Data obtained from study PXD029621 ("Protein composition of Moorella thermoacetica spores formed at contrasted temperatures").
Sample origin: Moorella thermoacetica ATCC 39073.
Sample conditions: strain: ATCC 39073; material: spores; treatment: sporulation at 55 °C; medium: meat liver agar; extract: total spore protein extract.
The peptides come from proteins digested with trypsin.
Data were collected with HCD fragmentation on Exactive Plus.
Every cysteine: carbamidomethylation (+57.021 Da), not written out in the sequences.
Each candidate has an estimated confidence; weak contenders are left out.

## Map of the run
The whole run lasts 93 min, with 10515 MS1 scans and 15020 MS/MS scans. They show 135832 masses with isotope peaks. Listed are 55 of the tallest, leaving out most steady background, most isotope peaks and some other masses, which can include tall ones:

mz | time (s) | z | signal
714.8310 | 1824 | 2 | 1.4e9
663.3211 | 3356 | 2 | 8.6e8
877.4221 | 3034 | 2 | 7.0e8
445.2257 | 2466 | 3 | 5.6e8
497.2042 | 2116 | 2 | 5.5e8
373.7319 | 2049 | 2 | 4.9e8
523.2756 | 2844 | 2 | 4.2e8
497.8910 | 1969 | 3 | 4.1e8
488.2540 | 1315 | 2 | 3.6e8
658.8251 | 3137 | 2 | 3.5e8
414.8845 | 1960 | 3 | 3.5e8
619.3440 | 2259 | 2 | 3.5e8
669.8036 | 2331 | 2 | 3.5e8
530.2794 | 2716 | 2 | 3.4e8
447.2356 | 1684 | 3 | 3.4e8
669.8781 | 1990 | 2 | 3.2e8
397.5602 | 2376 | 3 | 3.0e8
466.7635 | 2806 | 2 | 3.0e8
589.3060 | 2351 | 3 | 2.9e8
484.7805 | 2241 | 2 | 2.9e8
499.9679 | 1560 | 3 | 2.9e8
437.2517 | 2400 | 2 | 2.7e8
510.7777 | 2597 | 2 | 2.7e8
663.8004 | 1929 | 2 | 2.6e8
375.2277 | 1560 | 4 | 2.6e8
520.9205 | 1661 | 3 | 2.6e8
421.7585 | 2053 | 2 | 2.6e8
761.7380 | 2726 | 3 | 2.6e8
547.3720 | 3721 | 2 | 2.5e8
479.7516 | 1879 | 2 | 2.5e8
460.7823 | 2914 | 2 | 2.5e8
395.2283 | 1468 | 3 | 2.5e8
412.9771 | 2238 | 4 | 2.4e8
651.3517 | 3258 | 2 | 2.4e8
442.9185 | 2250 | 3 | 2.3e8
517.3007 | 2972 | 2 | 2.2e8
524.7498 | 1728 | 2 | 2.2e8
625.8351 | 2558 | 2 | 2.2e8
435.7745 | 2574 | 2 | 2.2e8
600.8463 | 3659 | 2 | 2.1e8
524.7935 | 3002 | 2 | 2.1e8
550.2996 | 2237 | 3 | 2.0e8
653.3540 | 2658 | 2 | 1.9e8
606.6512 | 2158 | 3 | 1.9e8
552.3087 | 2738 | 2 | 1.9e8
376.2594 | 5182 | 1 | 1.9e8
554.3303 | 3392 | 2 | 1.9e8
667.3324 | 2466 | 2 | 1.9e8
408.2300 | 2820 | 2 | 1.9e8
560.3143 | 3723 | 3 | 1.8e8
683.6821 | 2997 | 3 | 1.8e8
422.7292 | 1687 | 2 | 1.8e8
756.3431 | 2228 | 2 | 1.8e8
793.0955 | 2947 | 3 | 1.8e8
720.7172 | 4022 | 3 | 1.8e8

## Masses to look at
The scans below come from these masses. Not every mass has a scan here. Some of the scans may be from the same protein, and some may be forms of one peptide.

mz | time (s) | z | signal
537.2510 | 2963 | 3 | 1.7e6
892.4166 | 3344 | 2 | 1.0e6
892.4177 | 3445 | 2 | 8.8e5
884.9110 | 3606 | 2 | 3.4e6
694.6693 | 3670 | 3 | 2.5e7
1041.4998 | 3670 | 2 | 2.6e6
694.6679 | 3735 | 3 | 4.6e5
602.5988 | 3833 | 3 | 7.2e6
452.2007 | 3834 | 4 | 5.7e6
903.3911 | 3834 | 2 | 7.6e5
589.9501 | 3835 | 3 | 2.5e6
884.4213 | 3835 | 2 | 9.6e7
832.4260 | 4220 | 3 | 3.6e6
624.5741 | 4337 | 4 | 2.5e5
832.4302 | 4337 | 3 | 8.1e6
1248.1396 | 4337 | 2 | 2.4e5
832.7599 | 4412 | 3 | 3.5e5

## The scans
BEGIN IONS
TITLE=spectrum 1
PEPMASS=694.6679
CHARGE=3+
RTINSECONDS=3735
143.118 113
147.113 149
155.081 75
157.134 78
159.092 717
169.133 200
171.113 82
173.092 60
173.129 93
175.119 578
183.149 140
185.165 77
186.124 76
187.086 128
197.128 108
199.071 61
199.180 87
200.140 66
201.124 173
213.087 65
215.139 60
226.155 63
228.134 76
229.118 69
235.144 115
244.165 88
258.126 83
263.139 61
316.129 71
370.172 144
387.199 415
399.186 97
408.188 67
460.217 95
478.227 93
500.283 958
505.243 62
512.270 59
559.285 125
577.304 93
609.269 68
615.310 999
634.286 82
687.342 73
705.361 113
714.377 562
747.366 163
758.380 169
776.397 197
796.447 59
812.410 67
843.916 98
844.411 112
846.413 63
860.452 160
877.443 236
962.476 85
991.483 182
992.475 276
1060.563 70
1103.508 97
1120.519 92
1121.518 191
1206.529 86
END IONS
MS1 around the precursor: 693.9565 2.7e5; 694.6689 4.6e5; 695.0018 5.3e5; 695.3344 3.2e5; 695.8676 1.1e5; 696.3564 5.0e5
Putative IDs:
  EGKYVQAWENYVDLPDR (prob. 0.99)
Annotated peaks: 175.119 is y1 +R | 387.199 is y3 +PD | 500.283 is y4 +L | 615.310 is y5 +D | 714.377 is y6 +V | 877.443 is y7 +Y | 991.483 is y8 +N | 1120.519 is y9 +E | 478.227 is b4 | 577.304 is b5 +V | 705.361 is b6 +Q | 776.397 is b7 +A | 962.476 is b8 +W | 370.172 is y3-17 | 1103.508 is y9-17 | 460.217 is b4-18 | 559.285 is b5-18 | 687.342 is b6-18 | 758.380 is b7-18 | 186.124 is int. GK | 200.140 is int. VQ-28 | 201.124 is int. DL-28 | 213.087 is int. PD | 228.134 is int. VQ | 229.118 is int. DL | 235.144 is int. YV-28 | 258.126 is int. AW | 263.139 is int. YV | 316.129 is int. WE | 159.092 is W immonium

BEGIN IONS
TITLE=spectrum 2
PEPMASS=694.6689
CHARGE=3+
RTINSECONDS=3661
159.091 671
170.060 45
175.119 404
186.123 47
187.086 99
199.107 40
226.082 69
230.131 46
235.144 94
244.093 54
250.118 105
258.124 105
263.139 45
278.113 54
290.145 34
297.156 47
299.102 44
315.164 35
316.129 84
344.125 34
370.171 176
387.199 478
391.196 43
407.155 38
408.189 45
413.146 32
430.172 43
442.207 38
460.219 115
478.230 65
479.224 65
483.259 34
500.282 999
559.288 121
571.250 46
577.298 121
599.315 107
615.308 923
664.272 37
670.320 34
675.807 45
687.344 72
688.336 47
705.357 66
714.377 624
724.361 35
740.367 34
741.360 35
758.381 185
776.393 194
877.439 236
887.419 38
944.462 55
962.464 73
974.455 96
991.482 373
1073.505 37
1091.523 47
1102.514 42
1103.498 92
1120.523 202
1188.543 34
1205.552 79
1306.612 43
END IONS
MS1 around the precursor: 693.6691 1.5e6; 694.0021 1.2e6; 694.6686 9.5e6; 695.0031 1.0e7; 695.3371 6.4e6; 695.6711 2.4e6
The same precursor as scan 1. Shared peaks include that scan's y1, y3, y4, y5, y6, y7, y8 and y9.
Putative IDs:
  EGKYVQAWENYVDLPDR (prob. 0.99)
Annotated peaks: 175.119 is y1 +R | 290.145 is y2 +D | 387.199 is y3 +P | 500.282 is y4 +L | 615.308 is y5 +D | 714.377 is y6 +V | 877.439 is y7 +Y | 991.482 is y8 +N | 1120.523 is y9 +E | 1306.612 is y10 +W | 315.164 is b3 +EGK | 478.230 is b4 +Y | 577.298 is b5 +V | 705.357 is b6 +Q | 776.393 is b7 +A | 962.464 is b8 +W | 1091.523 is b9 +E | 1205.552 is b10 +N | 370.171 is y3-17 | 483.259 is y4-17 | 974.455 is y8-17 | 1102.514 is y9-18 | 1103.498 is y9-17 | 297.156 is b3-18 | 460.219 is b4-18 | 559.288 is b5-18 | 687.344 is b6-18 | 688.336 is b6-17 | 758.381 is b7-18 | 944.462 is b8-18 | 1073.505 is b9-18 | 675.807 is b11-18^2 | 186.123 is int. GK | 226.082 is int. EN-18 | 235.144 is int. YV-28 | 244.093 is int. EN | 250.118 is int. NY-28 | 258.124 is int. AW | 263.139 is int. YV | 278.113 is int. NY | 316.129 is int. WE | 391.196 is int. YVQ | 407.155 is int. ENY | 430.172 is int. WEN | 159.091 is W immonium

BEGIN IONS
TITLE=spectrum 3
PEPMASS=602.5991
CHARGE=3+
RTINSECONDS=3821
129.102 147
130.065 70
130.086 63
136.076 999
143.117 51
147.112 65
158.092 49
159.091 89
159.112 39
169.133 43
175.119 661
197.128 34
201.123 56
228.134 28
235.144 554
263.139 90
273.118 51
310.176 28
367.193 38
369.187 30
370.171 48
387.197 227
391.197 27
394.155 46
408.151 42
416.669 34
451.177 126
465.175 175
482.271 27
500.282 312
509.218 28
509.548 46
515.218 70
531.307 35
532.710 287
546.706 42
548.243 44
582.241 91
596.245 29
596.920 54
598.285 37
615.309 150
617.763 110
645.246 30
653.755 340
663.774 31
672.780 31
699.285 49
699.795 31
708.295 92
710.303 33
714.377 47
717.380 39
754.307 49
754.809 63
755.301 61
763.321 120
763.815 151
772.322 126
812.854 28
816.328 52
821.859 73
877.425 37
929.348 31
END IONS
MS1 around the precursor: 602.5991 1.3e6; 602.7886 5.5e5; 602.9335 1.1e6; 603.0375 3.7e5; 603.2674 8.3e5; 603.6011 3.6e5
Compared with scan 1, the neutral mass is about 276.21 Da lighter. Shared peaks include scan 1's y1, y3, y4, y5 and y6.
Putative IDs:
  YVQAWENYVDLPDR + a calcium ion in place of two protons (+37.947 Da) (site open) (prob. 0.90)
Annotated peaks: 175.119 is y1 +R | 387.197 is y3 +PD | 500.282 is y4 +L | 615.309 is y5 +D | 714.377 is y6 +V | 672.780 is y10^2 | 708.295 is y11^2 +A | 772.322 is y12^2 +Q | 515.218 is y12^3 | 821.859 is y13^2 +V | 548.243 is y13^3 | 263.139 is b2 +YV | 391.197 is b3 +Q | 929.348 is b7 | 158.092 is y1-17 | 273.118 is y2-17 | 369.187 is y3-18 | 370.171 is y3-17 | 482.271 is y4-18 | 598.285 is y5-17 | 663.774 is y10-18^2 | 763.321 is y12-18^2 | 763.815 is y12-17^2 | 812.854 is y13-18^2 | 235.144 is a2 | 596.920 is precursor-17^3 | 228.134 is int. VQ | 136.076 is Y immonium | 159.091 is W immonium

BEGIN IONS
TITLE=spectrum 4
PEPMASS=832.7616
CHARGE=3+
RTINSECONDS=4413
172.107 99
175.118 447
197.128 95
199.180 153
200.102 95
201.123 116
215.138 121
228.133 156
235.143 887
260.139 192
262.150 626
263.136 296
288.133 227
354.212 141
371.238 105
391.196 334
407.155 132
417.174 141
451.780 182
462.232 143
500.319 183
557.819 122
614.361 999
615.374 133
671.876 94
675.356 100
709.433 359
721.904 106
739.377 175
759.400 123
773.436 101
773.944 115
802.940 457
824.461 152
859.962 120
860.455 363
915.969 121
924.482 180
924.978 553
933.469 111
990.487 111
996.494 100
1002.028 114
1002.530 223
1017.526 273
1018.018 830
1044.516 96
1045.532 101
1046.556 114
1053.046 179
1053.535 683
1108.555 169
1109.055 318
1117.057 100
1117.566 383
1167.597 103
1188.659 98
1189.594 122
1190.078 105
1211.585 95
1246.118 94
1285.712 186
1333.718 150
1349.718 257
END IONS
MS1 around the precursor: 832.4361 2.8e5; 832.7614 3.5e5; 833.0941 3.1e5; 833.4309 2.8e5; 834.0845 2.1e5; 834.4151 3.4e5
Relative to scan 3, the neutral mass is about 690.49 Da heavier. Shared peaks include that scan's b2, b3 and y1. Moved by the same mass, divided by the ion's charge: scan 3's y10^2 to 1018.018 (y16^2 here), y11^2 to 1053.535 (y17^2 here), y12^2 to 1117.566 (y18^2 here).
Putative IDs:
  YVQAWEN[Deamidated]YVDLPDRIYVPVR (prob. 0.80)
  YVQAWENYVDLPDRIYVPVR isolated at M+1 (prob. 0.05)
Either deamidation, or the instrument picked a heavier isotope.
Annotated peaks under the best match: 175.118 is y1 +R | 371.238 is y3 +PV | 451.780 is y7^2 | 557.819 is y9^2 +PD | 614.361 is y10^2 +L | 671.876 is y11^2 +D | 802.940 is y13^2 +YV | 860.455 is y14^2 +N[Deamidated] | 924.978 is y15^2 +E | 1018.018 is y16^2 +W | 1053.535 is y17^2 +A | 1117.566 is y18^2 +Q | 263.136 is b2 +YV | 391.196 is b3 +Q | 462.232 is b4 +A | 354.212 is y3-17 | 915.969 is y15-18^2 | 1044.516 is y17-18^2 | 1108.555 is y18-18^2 | 1109.055 is y18-17^2 | 235.143 is a2 | 172.107 is int. QA-28 | 197.128 is int. VP | 200.102 is int. QA | 228.133 is int. VQ

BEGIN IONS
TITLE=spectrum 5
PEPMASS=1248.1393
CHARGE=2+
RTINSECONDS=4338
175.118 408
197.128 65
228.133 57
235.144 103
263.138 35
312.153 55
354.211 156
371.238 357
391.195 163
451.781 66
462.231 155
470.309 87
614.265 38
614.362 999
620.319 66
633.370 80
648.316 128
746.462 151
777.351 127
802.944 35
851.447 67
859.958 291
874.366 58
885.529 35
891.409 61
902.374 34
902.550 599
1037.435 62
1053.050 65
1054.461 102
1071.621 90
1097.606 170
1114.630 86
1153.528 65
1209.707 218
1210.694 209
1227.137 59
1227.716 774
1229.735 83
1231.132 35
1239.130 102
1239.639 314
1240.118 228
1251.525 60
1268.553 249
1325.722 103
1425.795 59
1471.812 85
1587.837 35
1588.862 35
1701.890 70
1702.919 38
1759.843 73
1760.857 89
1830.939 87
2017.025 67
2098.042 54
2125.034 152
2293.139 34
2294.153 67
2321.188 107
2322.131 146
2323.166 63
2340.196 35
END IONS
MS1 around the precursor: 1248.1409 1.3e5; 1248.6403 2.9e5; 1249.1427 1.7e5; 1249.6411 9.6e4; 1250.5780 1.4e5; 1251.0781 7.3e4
Relative to scan 3, the neutral mass is about 689.49 Da heavier. Shared peaks include scan 3's b2, b3 and y1. Moved by the same mass, divided by the ion's charge: scan 3's y11^2 to 1053.050 (y17^2 here).
Putative IDs:
  YVQAWENYVDLPDRIYVPVR (prob. 0.99)
Annotated peaks: 175.118 is y1 +R | 371.238 is y3 +PV | 470.309 is y4 +V | 633.370 is y5 +Y | 746.462 is y6 +I | 902.550 is y7 +R | 1114.630 is y9 +PD | 1227.716 is y10 +L | 614.362 is y10^2 | 802.944 is y13^2 +YVD | 859.958 is y14^2 +N | 1053.050 is y17^2 +AWE | 263.138 is b2 +YV | 391.195 is b3 +Q | 462.231 is b4 +A | 648.316 is b5 +W | 777.351 is b6 +E | 891.409 is b7 +N | 1054.461 is b8 +Y | 1153.528 is b9 +V | 1268.553 is b10 +D | 2125.034 is b17 | 2321.188 is b19 +PV | 354.211 is y3-17 | 885.529 is y7-17 | 1097.606 is y9-17 | 1209.707 is y10-18 | 1210.694 is y10-17 | 1325.722 is y11-17 | 1587.837 is y13-17 | 1701.890 is y14-17 | 851.447 is y14-17^2 | 1830.939 is y15-17 | 2017.025 is y16-17 | 874.366 is b7-17 | 1037.435 is b8-17 | 1251.525 is b10-17 | 235.144 is a2 | 620.319 is a5 | 1239.130 is precursor-18^2 | 1239.639 is precursor-17^2 | 197.128 is int. VP | 228.133 is int. VQ

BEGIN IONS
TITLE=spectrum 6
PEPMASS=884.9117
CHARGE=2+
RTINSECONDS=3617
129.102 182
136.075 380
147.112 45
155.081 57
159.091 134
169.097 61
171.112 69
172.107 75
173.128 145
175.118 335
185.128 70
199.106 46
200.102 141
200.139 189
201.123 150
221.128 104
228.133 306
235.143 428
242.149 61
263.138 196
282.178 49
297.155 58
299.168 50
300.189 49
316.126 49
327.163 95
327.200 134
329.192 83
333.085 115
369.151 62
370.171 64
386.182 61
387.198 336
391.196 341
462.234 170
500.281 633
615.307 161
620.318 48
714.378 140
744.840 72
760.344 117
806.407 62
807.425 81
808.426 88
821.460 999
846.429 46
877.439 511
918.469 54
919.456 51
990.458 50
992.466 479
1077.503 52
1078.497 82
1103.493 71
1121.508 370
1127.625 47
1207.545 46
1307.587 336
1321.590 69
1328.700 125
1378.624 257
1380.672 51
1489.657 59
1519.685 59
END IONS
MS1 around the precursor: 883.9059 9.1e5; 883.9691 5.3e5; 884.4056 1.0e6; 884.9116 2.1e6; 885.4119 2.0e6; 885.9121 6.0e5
Compared with scan 3, the neutral mass is about 36.97 Da lighter. Recurring here: that scan's b2, b3, y1, y3, y4, y5 and y6.
Putative IDs:
  YVQAWEN[Deamidated]YVDLPDR (prob. 0.99)
Annotated peaks: 175.118 is y1 +R | 387.198 is y3 +PD | 500.281 is y4 +L | 615.307 is y5 +D | 714.378 is y6 +V | 877.439 is y7 +Y | 992.466 is y8 +N[Deamidated] | 1121.508 is y9 +E | 1307.587 is y10 +W | 1378.624 is y11 +A | 263.138 is b2 +YV | 391.196 is b3 +Q | 462.234 is b4 +A | 370.171 is y3-17 | 1103.493 is y9-18 | 1489.657 is y12-17 | 744.840 is y12-18^2 | 235.143 is a2 | 172.107 is int. QA-28 | 200.102 is int. QA | 200.139 is int. VQ-28 | 228.133 is int. VQ | 299.168 is int. VQA | 316.126 is int. WE | 386.182 is int. QAW | 136.075 is Y immonium | 159.091 is W immonium

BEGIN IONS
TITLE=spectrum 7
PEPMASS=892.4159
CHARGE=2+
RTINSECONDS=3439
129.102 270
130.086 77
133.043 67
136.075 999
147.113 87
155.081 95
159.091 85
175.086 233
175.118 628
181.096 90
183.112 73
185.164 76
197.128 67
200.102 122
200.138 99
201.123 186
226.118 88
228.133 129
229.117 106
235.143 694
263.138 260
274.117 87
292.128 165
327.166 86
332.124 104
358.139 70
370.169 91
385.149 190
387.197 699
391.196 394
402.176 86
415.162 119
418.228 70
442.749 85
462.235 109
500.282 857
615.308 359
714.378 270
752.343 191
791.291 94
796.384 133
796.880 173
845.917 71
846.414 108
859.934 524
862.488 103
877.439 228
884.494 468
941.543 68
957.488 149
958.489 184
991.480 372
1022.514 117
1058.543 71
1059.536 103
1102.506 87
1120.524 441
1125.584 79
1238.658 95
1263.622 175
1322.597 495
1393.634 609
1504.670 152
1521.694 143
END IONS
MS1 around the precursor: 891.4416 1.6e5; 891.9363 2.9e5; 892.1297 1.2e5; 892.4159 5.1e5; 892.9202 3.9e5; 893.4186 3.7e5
Compared with scan 6, the neutral mass is about 15.01 Da heavier. Shared peaks include scan 6's b3, b4, y1, y3, y4, y5, y6 and y7. Shifted by that mass: that scan's y10 to 1322.597, y11 to 1393.634.
Putative IDs:
  YVQAW[Oxidation]ENYVDLPDR (prob. 0.90)
Annotated peaks: 175.118 is y1 +R | 387.197 is y3 +PD | 500.282 is y4 +L | 615.308 is y5 +D | 714.378 is y6 +V | 877.439 is y7 +Y | 991.480 is y8 +N | 1120.524 is y9 +E | 1322.597 is y10 +W[Oxidation] | 1393.634 is y11 +A | 1521.694 is y12 +Q | 263.138 is b2 +YV | 391.196 is b3 +Q | 462.235 is b4 +A | 370.169 is y3-17 | 1102.506 is y9-18 | 1504.670 is y12-17 | 752.343 is y12-18^2 | 235.143 is a2 | 200.102 is int. QA | 200.138 is int. VQ-28 | 201.123 is int. DL-28 | 228.133 is int. VQ | 229.117 is int. DL | 274.117 is int. AW[Oxidation] | 332.124 is int. W[Oxidation]E | 402.176 is int. QAW[Oxidation] | 136.075 is Y immonium | 159.091 is W immonium

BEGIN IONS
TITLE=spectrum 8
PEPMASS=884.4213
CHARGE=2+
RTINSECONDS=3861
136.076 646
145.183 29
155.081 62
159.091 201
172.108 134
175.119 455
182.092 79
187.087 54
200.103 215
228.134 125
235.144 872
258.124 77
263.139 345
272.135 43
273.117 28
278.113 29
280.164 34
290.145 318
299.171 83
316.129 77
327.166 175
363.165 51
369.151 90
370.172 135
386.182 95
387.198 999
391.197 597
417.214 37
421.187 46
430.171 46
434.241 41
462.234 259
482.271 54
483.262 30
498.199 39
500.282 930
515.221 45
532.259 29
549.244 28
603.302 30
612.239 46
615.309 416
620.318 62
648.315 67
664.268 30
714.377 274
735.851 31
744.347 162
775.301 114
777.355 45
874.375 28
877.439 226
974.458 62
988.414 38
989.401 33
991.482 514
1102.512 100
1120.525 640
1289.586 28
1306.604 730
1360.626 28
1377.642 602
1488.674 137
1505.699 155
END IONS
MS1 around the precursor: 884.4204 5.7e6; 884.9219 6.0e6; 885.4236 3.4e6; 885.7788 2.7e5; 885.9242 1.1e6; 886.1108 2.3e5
Relative to scan 6, the neutral mass is about 0.98 Da lighter. The peaks in common include scan 6's b3, b4, y1, y3, y4, y5, y6 and y7. Shifted by that mass: that scan's y8 to 991.482, y9 to 1120.525, y10 to 1306.604, y11 to 1377.642.
Putative IDs:
  YVQAWENYVDLPDR (prob. 0.99)
Annotated peaks: 175.119 is y1 +R | 290.145 is y2 +D | 387.198 is y3 +P | 500.282 is y4 +L | 615.309 is y5 +D | 714.377 is y6 +V | 877.439 is y7 +Y | 991.482 is y8 +N | 1120.525 is y9 +E | 1306.604 is y10 +W | 1377.642 is y11 +A | 1505.699 is y12 +Q | 263.139 is b2 +YV | 391.197 is b3 +Q | 462.234 is b4 +A | 648.315 is b5 +W | 777.355 is b6 +E | 272.135 is y2-18 | 273.117 is y2-17 | 370.172 is y3-17 | 482.271 is y4-18 | 974.458 is y8-17 | 1102.512 is y9-18 | 1289.586 is y10-17 | 1360.626 is y11-17 | 1488.674 is y12-17 | 744.347 is y12-18^2 | 874.375 is b7-17 | 235.144 is a2 | 434.241 is a4 | 620.318 is a5 | 172.108 is int. QA-28 | 200.103 is int. QA | 228.134 is int. VQ | 258.124 is int. AW | 278.113 is int. NY | 299.171 is int. VQA | 316.129 is int. WE | 386.182 is int. QAW | 430.171 is int. WEN | 515.221 is int. QAWE | 136.076 is Y immonium | 159.091 is W immonium

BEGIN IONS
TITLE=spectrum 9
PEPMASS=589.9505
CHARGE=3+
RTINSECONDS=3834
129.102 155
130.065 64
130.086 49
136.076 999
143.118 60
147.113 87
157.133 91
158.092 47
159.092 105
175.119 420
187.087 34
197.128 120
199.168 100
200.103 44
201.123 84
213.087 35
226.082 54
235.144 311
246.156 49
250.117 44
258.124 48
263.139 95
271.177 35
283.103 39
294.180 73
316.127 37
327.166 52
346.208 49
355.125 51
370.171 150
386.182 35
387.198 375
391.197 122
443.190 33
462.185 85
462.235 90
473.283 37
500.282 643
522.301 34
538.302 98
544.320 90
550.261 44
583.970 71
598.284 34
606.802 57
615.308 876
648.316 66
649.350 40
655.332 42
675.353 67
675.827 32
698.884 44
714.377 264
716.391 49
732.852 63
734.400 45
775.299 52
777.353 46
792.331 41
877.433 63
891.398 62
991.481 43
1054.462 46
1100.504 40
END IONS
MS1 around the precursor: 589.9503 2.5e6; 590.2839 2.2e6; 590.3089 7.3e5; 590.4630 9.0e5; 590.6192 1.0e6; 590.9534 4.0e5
The same neutral mass as scan 8, in a different charge state and at about the same time. Shared peaks include that scan's b6, y1, y3, y4, y5, y6, y7 and y8.
Putative IDs:
  YVQAWENYVDLPDR (prob. 0.99)
Annotated peaks: 175.119 is y1 +R | 387.198 is y3 +PD | 500.282 is y4 +L | 615.308 is y5 +D | 714.377 is y6 +V | 877.433 is y7 +Y | 991.481 is y8 +N | 263.139 is b2 +YV | 391.197 is b3 +Q | 462.235 is b4 +A | 648.316 is b5 +W | 777.353 is b6 +E | 891.398 is b7 +N | 1054.462 is b8 +Y | 158.092 is y1-17 | 370.171 is y3-17 | 598.284 is y5-17 | 235.144 is a2 | 200.103 is int. QA | 213.087 is int. PD | 258.124 is int. AW | 316.127 is int. WE | 386.182 is int. QAW | 136.076 is Y immonium | 159.092 is W immonium

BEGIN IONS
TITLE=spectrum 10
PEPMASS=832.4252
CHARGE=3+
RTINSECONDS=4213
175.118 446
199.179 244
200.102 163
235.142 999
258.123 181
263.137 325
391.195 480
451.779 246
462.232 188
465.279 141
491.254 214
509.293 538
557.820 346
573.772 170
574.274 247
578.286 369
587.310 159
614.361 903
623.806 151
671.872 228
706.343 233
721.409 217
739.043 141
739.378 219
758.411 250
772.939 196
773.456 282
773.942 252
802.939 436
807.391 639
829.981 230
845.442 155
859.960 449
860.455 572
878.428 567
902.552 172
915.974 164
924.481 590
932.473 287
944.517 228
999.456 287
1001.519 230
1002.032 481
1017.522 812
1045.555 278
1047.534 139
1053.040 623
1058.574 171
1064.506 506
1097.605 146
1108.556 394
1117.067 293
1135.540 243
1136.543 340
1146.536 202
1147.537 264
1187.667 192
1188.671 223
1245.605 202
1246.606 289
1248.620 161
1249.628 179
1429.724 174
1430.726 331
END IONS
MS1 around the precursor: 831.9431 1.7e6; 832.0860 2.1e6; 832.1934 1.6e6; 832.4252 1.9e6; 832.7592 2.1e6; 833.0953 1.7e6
The same neutral mass as scan 5, at another charge, but 2 min earlier. Shared peaks include that scan's b3, b4, y1, y7, y10^2, y13^2, y14^2 and y17^2.
Putative IDs:
  YVQAWENYVDLPDRIYVPVR (prob. 0.99)
Annotated peaks: 175.118 is y1 +R | 902.552 is y7 | 451.779 is y7^2 | 509.293 is y8^2 +D | 557.820 is y9^2 +P | 614.361 is y10^2 +L | 671.872 is y11^2 +D | 721.409 is y12^2 +V | 802.939 is y13^2 +Y | 859.960 is y14^2 +N | 924.481 is y15^2 +E | 1017.522 is y16^2 +W | 1053.040 is y17^2 +A | 1117.067 is y18^2 +Q | 263.137 is b2 +YV | 391.195 is b3 +Q | 462.232 is b4 +A | 1097.605 is y9-17 | 915.974 is y15-17^2 | 1108.556 is y18-17^2 | 235.142 is a2 | 200.102 is int. QA | 258.123 is int. AW | 860.455 is y14^2 M+1

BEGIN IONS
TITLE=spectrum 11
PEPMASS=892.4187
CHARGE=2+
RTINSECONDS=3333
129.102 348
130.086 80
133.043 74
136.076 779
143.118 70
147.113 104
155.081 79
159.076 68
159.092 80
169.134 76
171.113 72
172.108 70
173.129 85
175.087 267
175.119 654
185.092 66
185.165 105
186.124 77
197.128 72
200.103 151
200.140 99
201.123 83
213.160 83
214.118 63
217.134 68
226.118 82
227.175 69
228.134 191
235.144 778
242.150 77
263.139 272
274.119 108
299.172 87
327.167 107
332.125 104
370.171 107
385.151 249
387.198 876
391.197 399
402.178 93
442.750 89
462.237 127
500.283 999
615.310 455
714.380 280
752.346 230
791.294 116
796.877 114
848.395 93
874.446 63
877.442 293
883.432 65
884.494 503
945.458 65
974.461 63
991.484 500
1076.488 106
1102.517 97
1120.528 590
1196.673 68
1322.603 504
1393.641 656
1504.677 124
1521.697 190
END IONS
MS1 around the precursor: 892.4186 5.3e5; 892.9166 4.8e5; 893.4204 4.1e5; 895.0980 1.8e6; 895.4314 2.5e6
The same precursor as scan 7, but 2 min earlier. The peaks in common include that scan's y5, y6, y7, y8, y9, y10, y11 and y12.
Putative IDs:
  YVQAW[Oxidation]ENYVDLPDR (prob. 0.90)
Annotated peaks: 175.119 is y1 +R | 387.198 is y3 +PD | 500.283 is y4 +L | 615.310 is y5 +D | 714.380 is y6 +V | 877.442 is y7 +Y | 991.484 is y8 +N | 1120.528 is y9 +E | 1322.603 is y10 +W[Oxidation] | 1393.641 is y11 +A | 1521.697 is y12 +Q | 263.139 is b2 +YV | 391.197 is b3 +Q | 462.237 is b4 +A | 370.171 is y3-17 | 974.461 is y8-17 | 1102.517 is y9-18 | 1504.677 is y12-17 | 752.346 is y12-18^2 | 235.144 is a2 | 172.108 is int. QA-28 | 200.103 is int. QA | 200.140 is int. VQ-28 | 228.134 is int. VQ | 274.119 is int. AW[Oxidation] | 299.172 is int. VQA | 332.125 is int. W[Oxidation]E | 402.178 is int. QAW[Oxidation] | 136.076 is Y immonium | 159.092 is W immonium

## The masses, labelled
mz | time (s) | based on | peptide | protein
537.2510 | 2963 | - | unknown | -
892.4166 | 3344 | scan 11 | YVQAW[Oxidation]ENYVDLPDR | Moth_1593
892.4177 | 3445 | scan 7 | YVQAW[Oxidation]ENYVDLPDR | Moth_1593
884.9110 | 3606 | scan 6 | YVQAWEN[Deamidated]YVDLPDR | Moth_1593
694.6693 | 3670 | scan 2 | EGKYVQAWENYVDLPDR | Moth_1593
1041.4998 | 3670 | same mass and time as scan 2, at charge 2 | EGKYVQAWENYVDLPDR | Moth_1593
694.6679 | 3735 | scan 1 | EGKYVQAWENYVDLPDR | Moth_1593
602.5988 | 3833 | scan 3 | YVQAWENYVDLPDR with a calcium ion in place of two protons (+37.947 Da); the site is not settled | Moth_1593
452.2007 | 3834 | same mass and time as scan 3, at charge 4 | YVQAWENYVDLPDR + a calcium ion in place of two protons (+37.947 Da) (site open) | Moth_1593
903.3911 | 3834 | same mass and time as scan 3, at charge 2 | YVQAWENYVDLPDR, carrying a calcium ion in place of two protons (+37.947 Da) at an undetermined site | Moth_1593
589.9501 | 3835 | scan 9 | YVQAWENYVDLPDR | Moth_1593
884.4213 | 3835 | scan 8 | YVQAWENYVDLPDR | Moth_1593
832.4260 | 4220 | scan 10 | YVQAWENYVDLPDRIYVPVR | Moth_1593
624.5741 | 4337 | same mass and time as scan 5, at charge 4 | YVQAWENYVDLPDRIYVPVR | Moth_1593
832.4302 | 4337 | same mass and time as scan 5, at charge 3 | YVQAWENYVDLPDRIYVPVR | Moth_1593
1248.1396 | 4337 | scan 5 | YVQAWENYVDLPDRIYVPVR | Moth_1593
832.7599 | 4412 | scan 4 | YVQAWEN[Deamidated]YVDLPDRIYVPVR (uncertain) | Moth_1593

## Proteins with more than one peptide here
- Scans 1, 2, 3, 4, 5, 6, 7, 8, 9, 10 and 11: 3 peptides of Oxalate oxidoreductase subunit delta (Moth_1593, Q2RI40). These scans cover residues 42-64 of its 315 residues.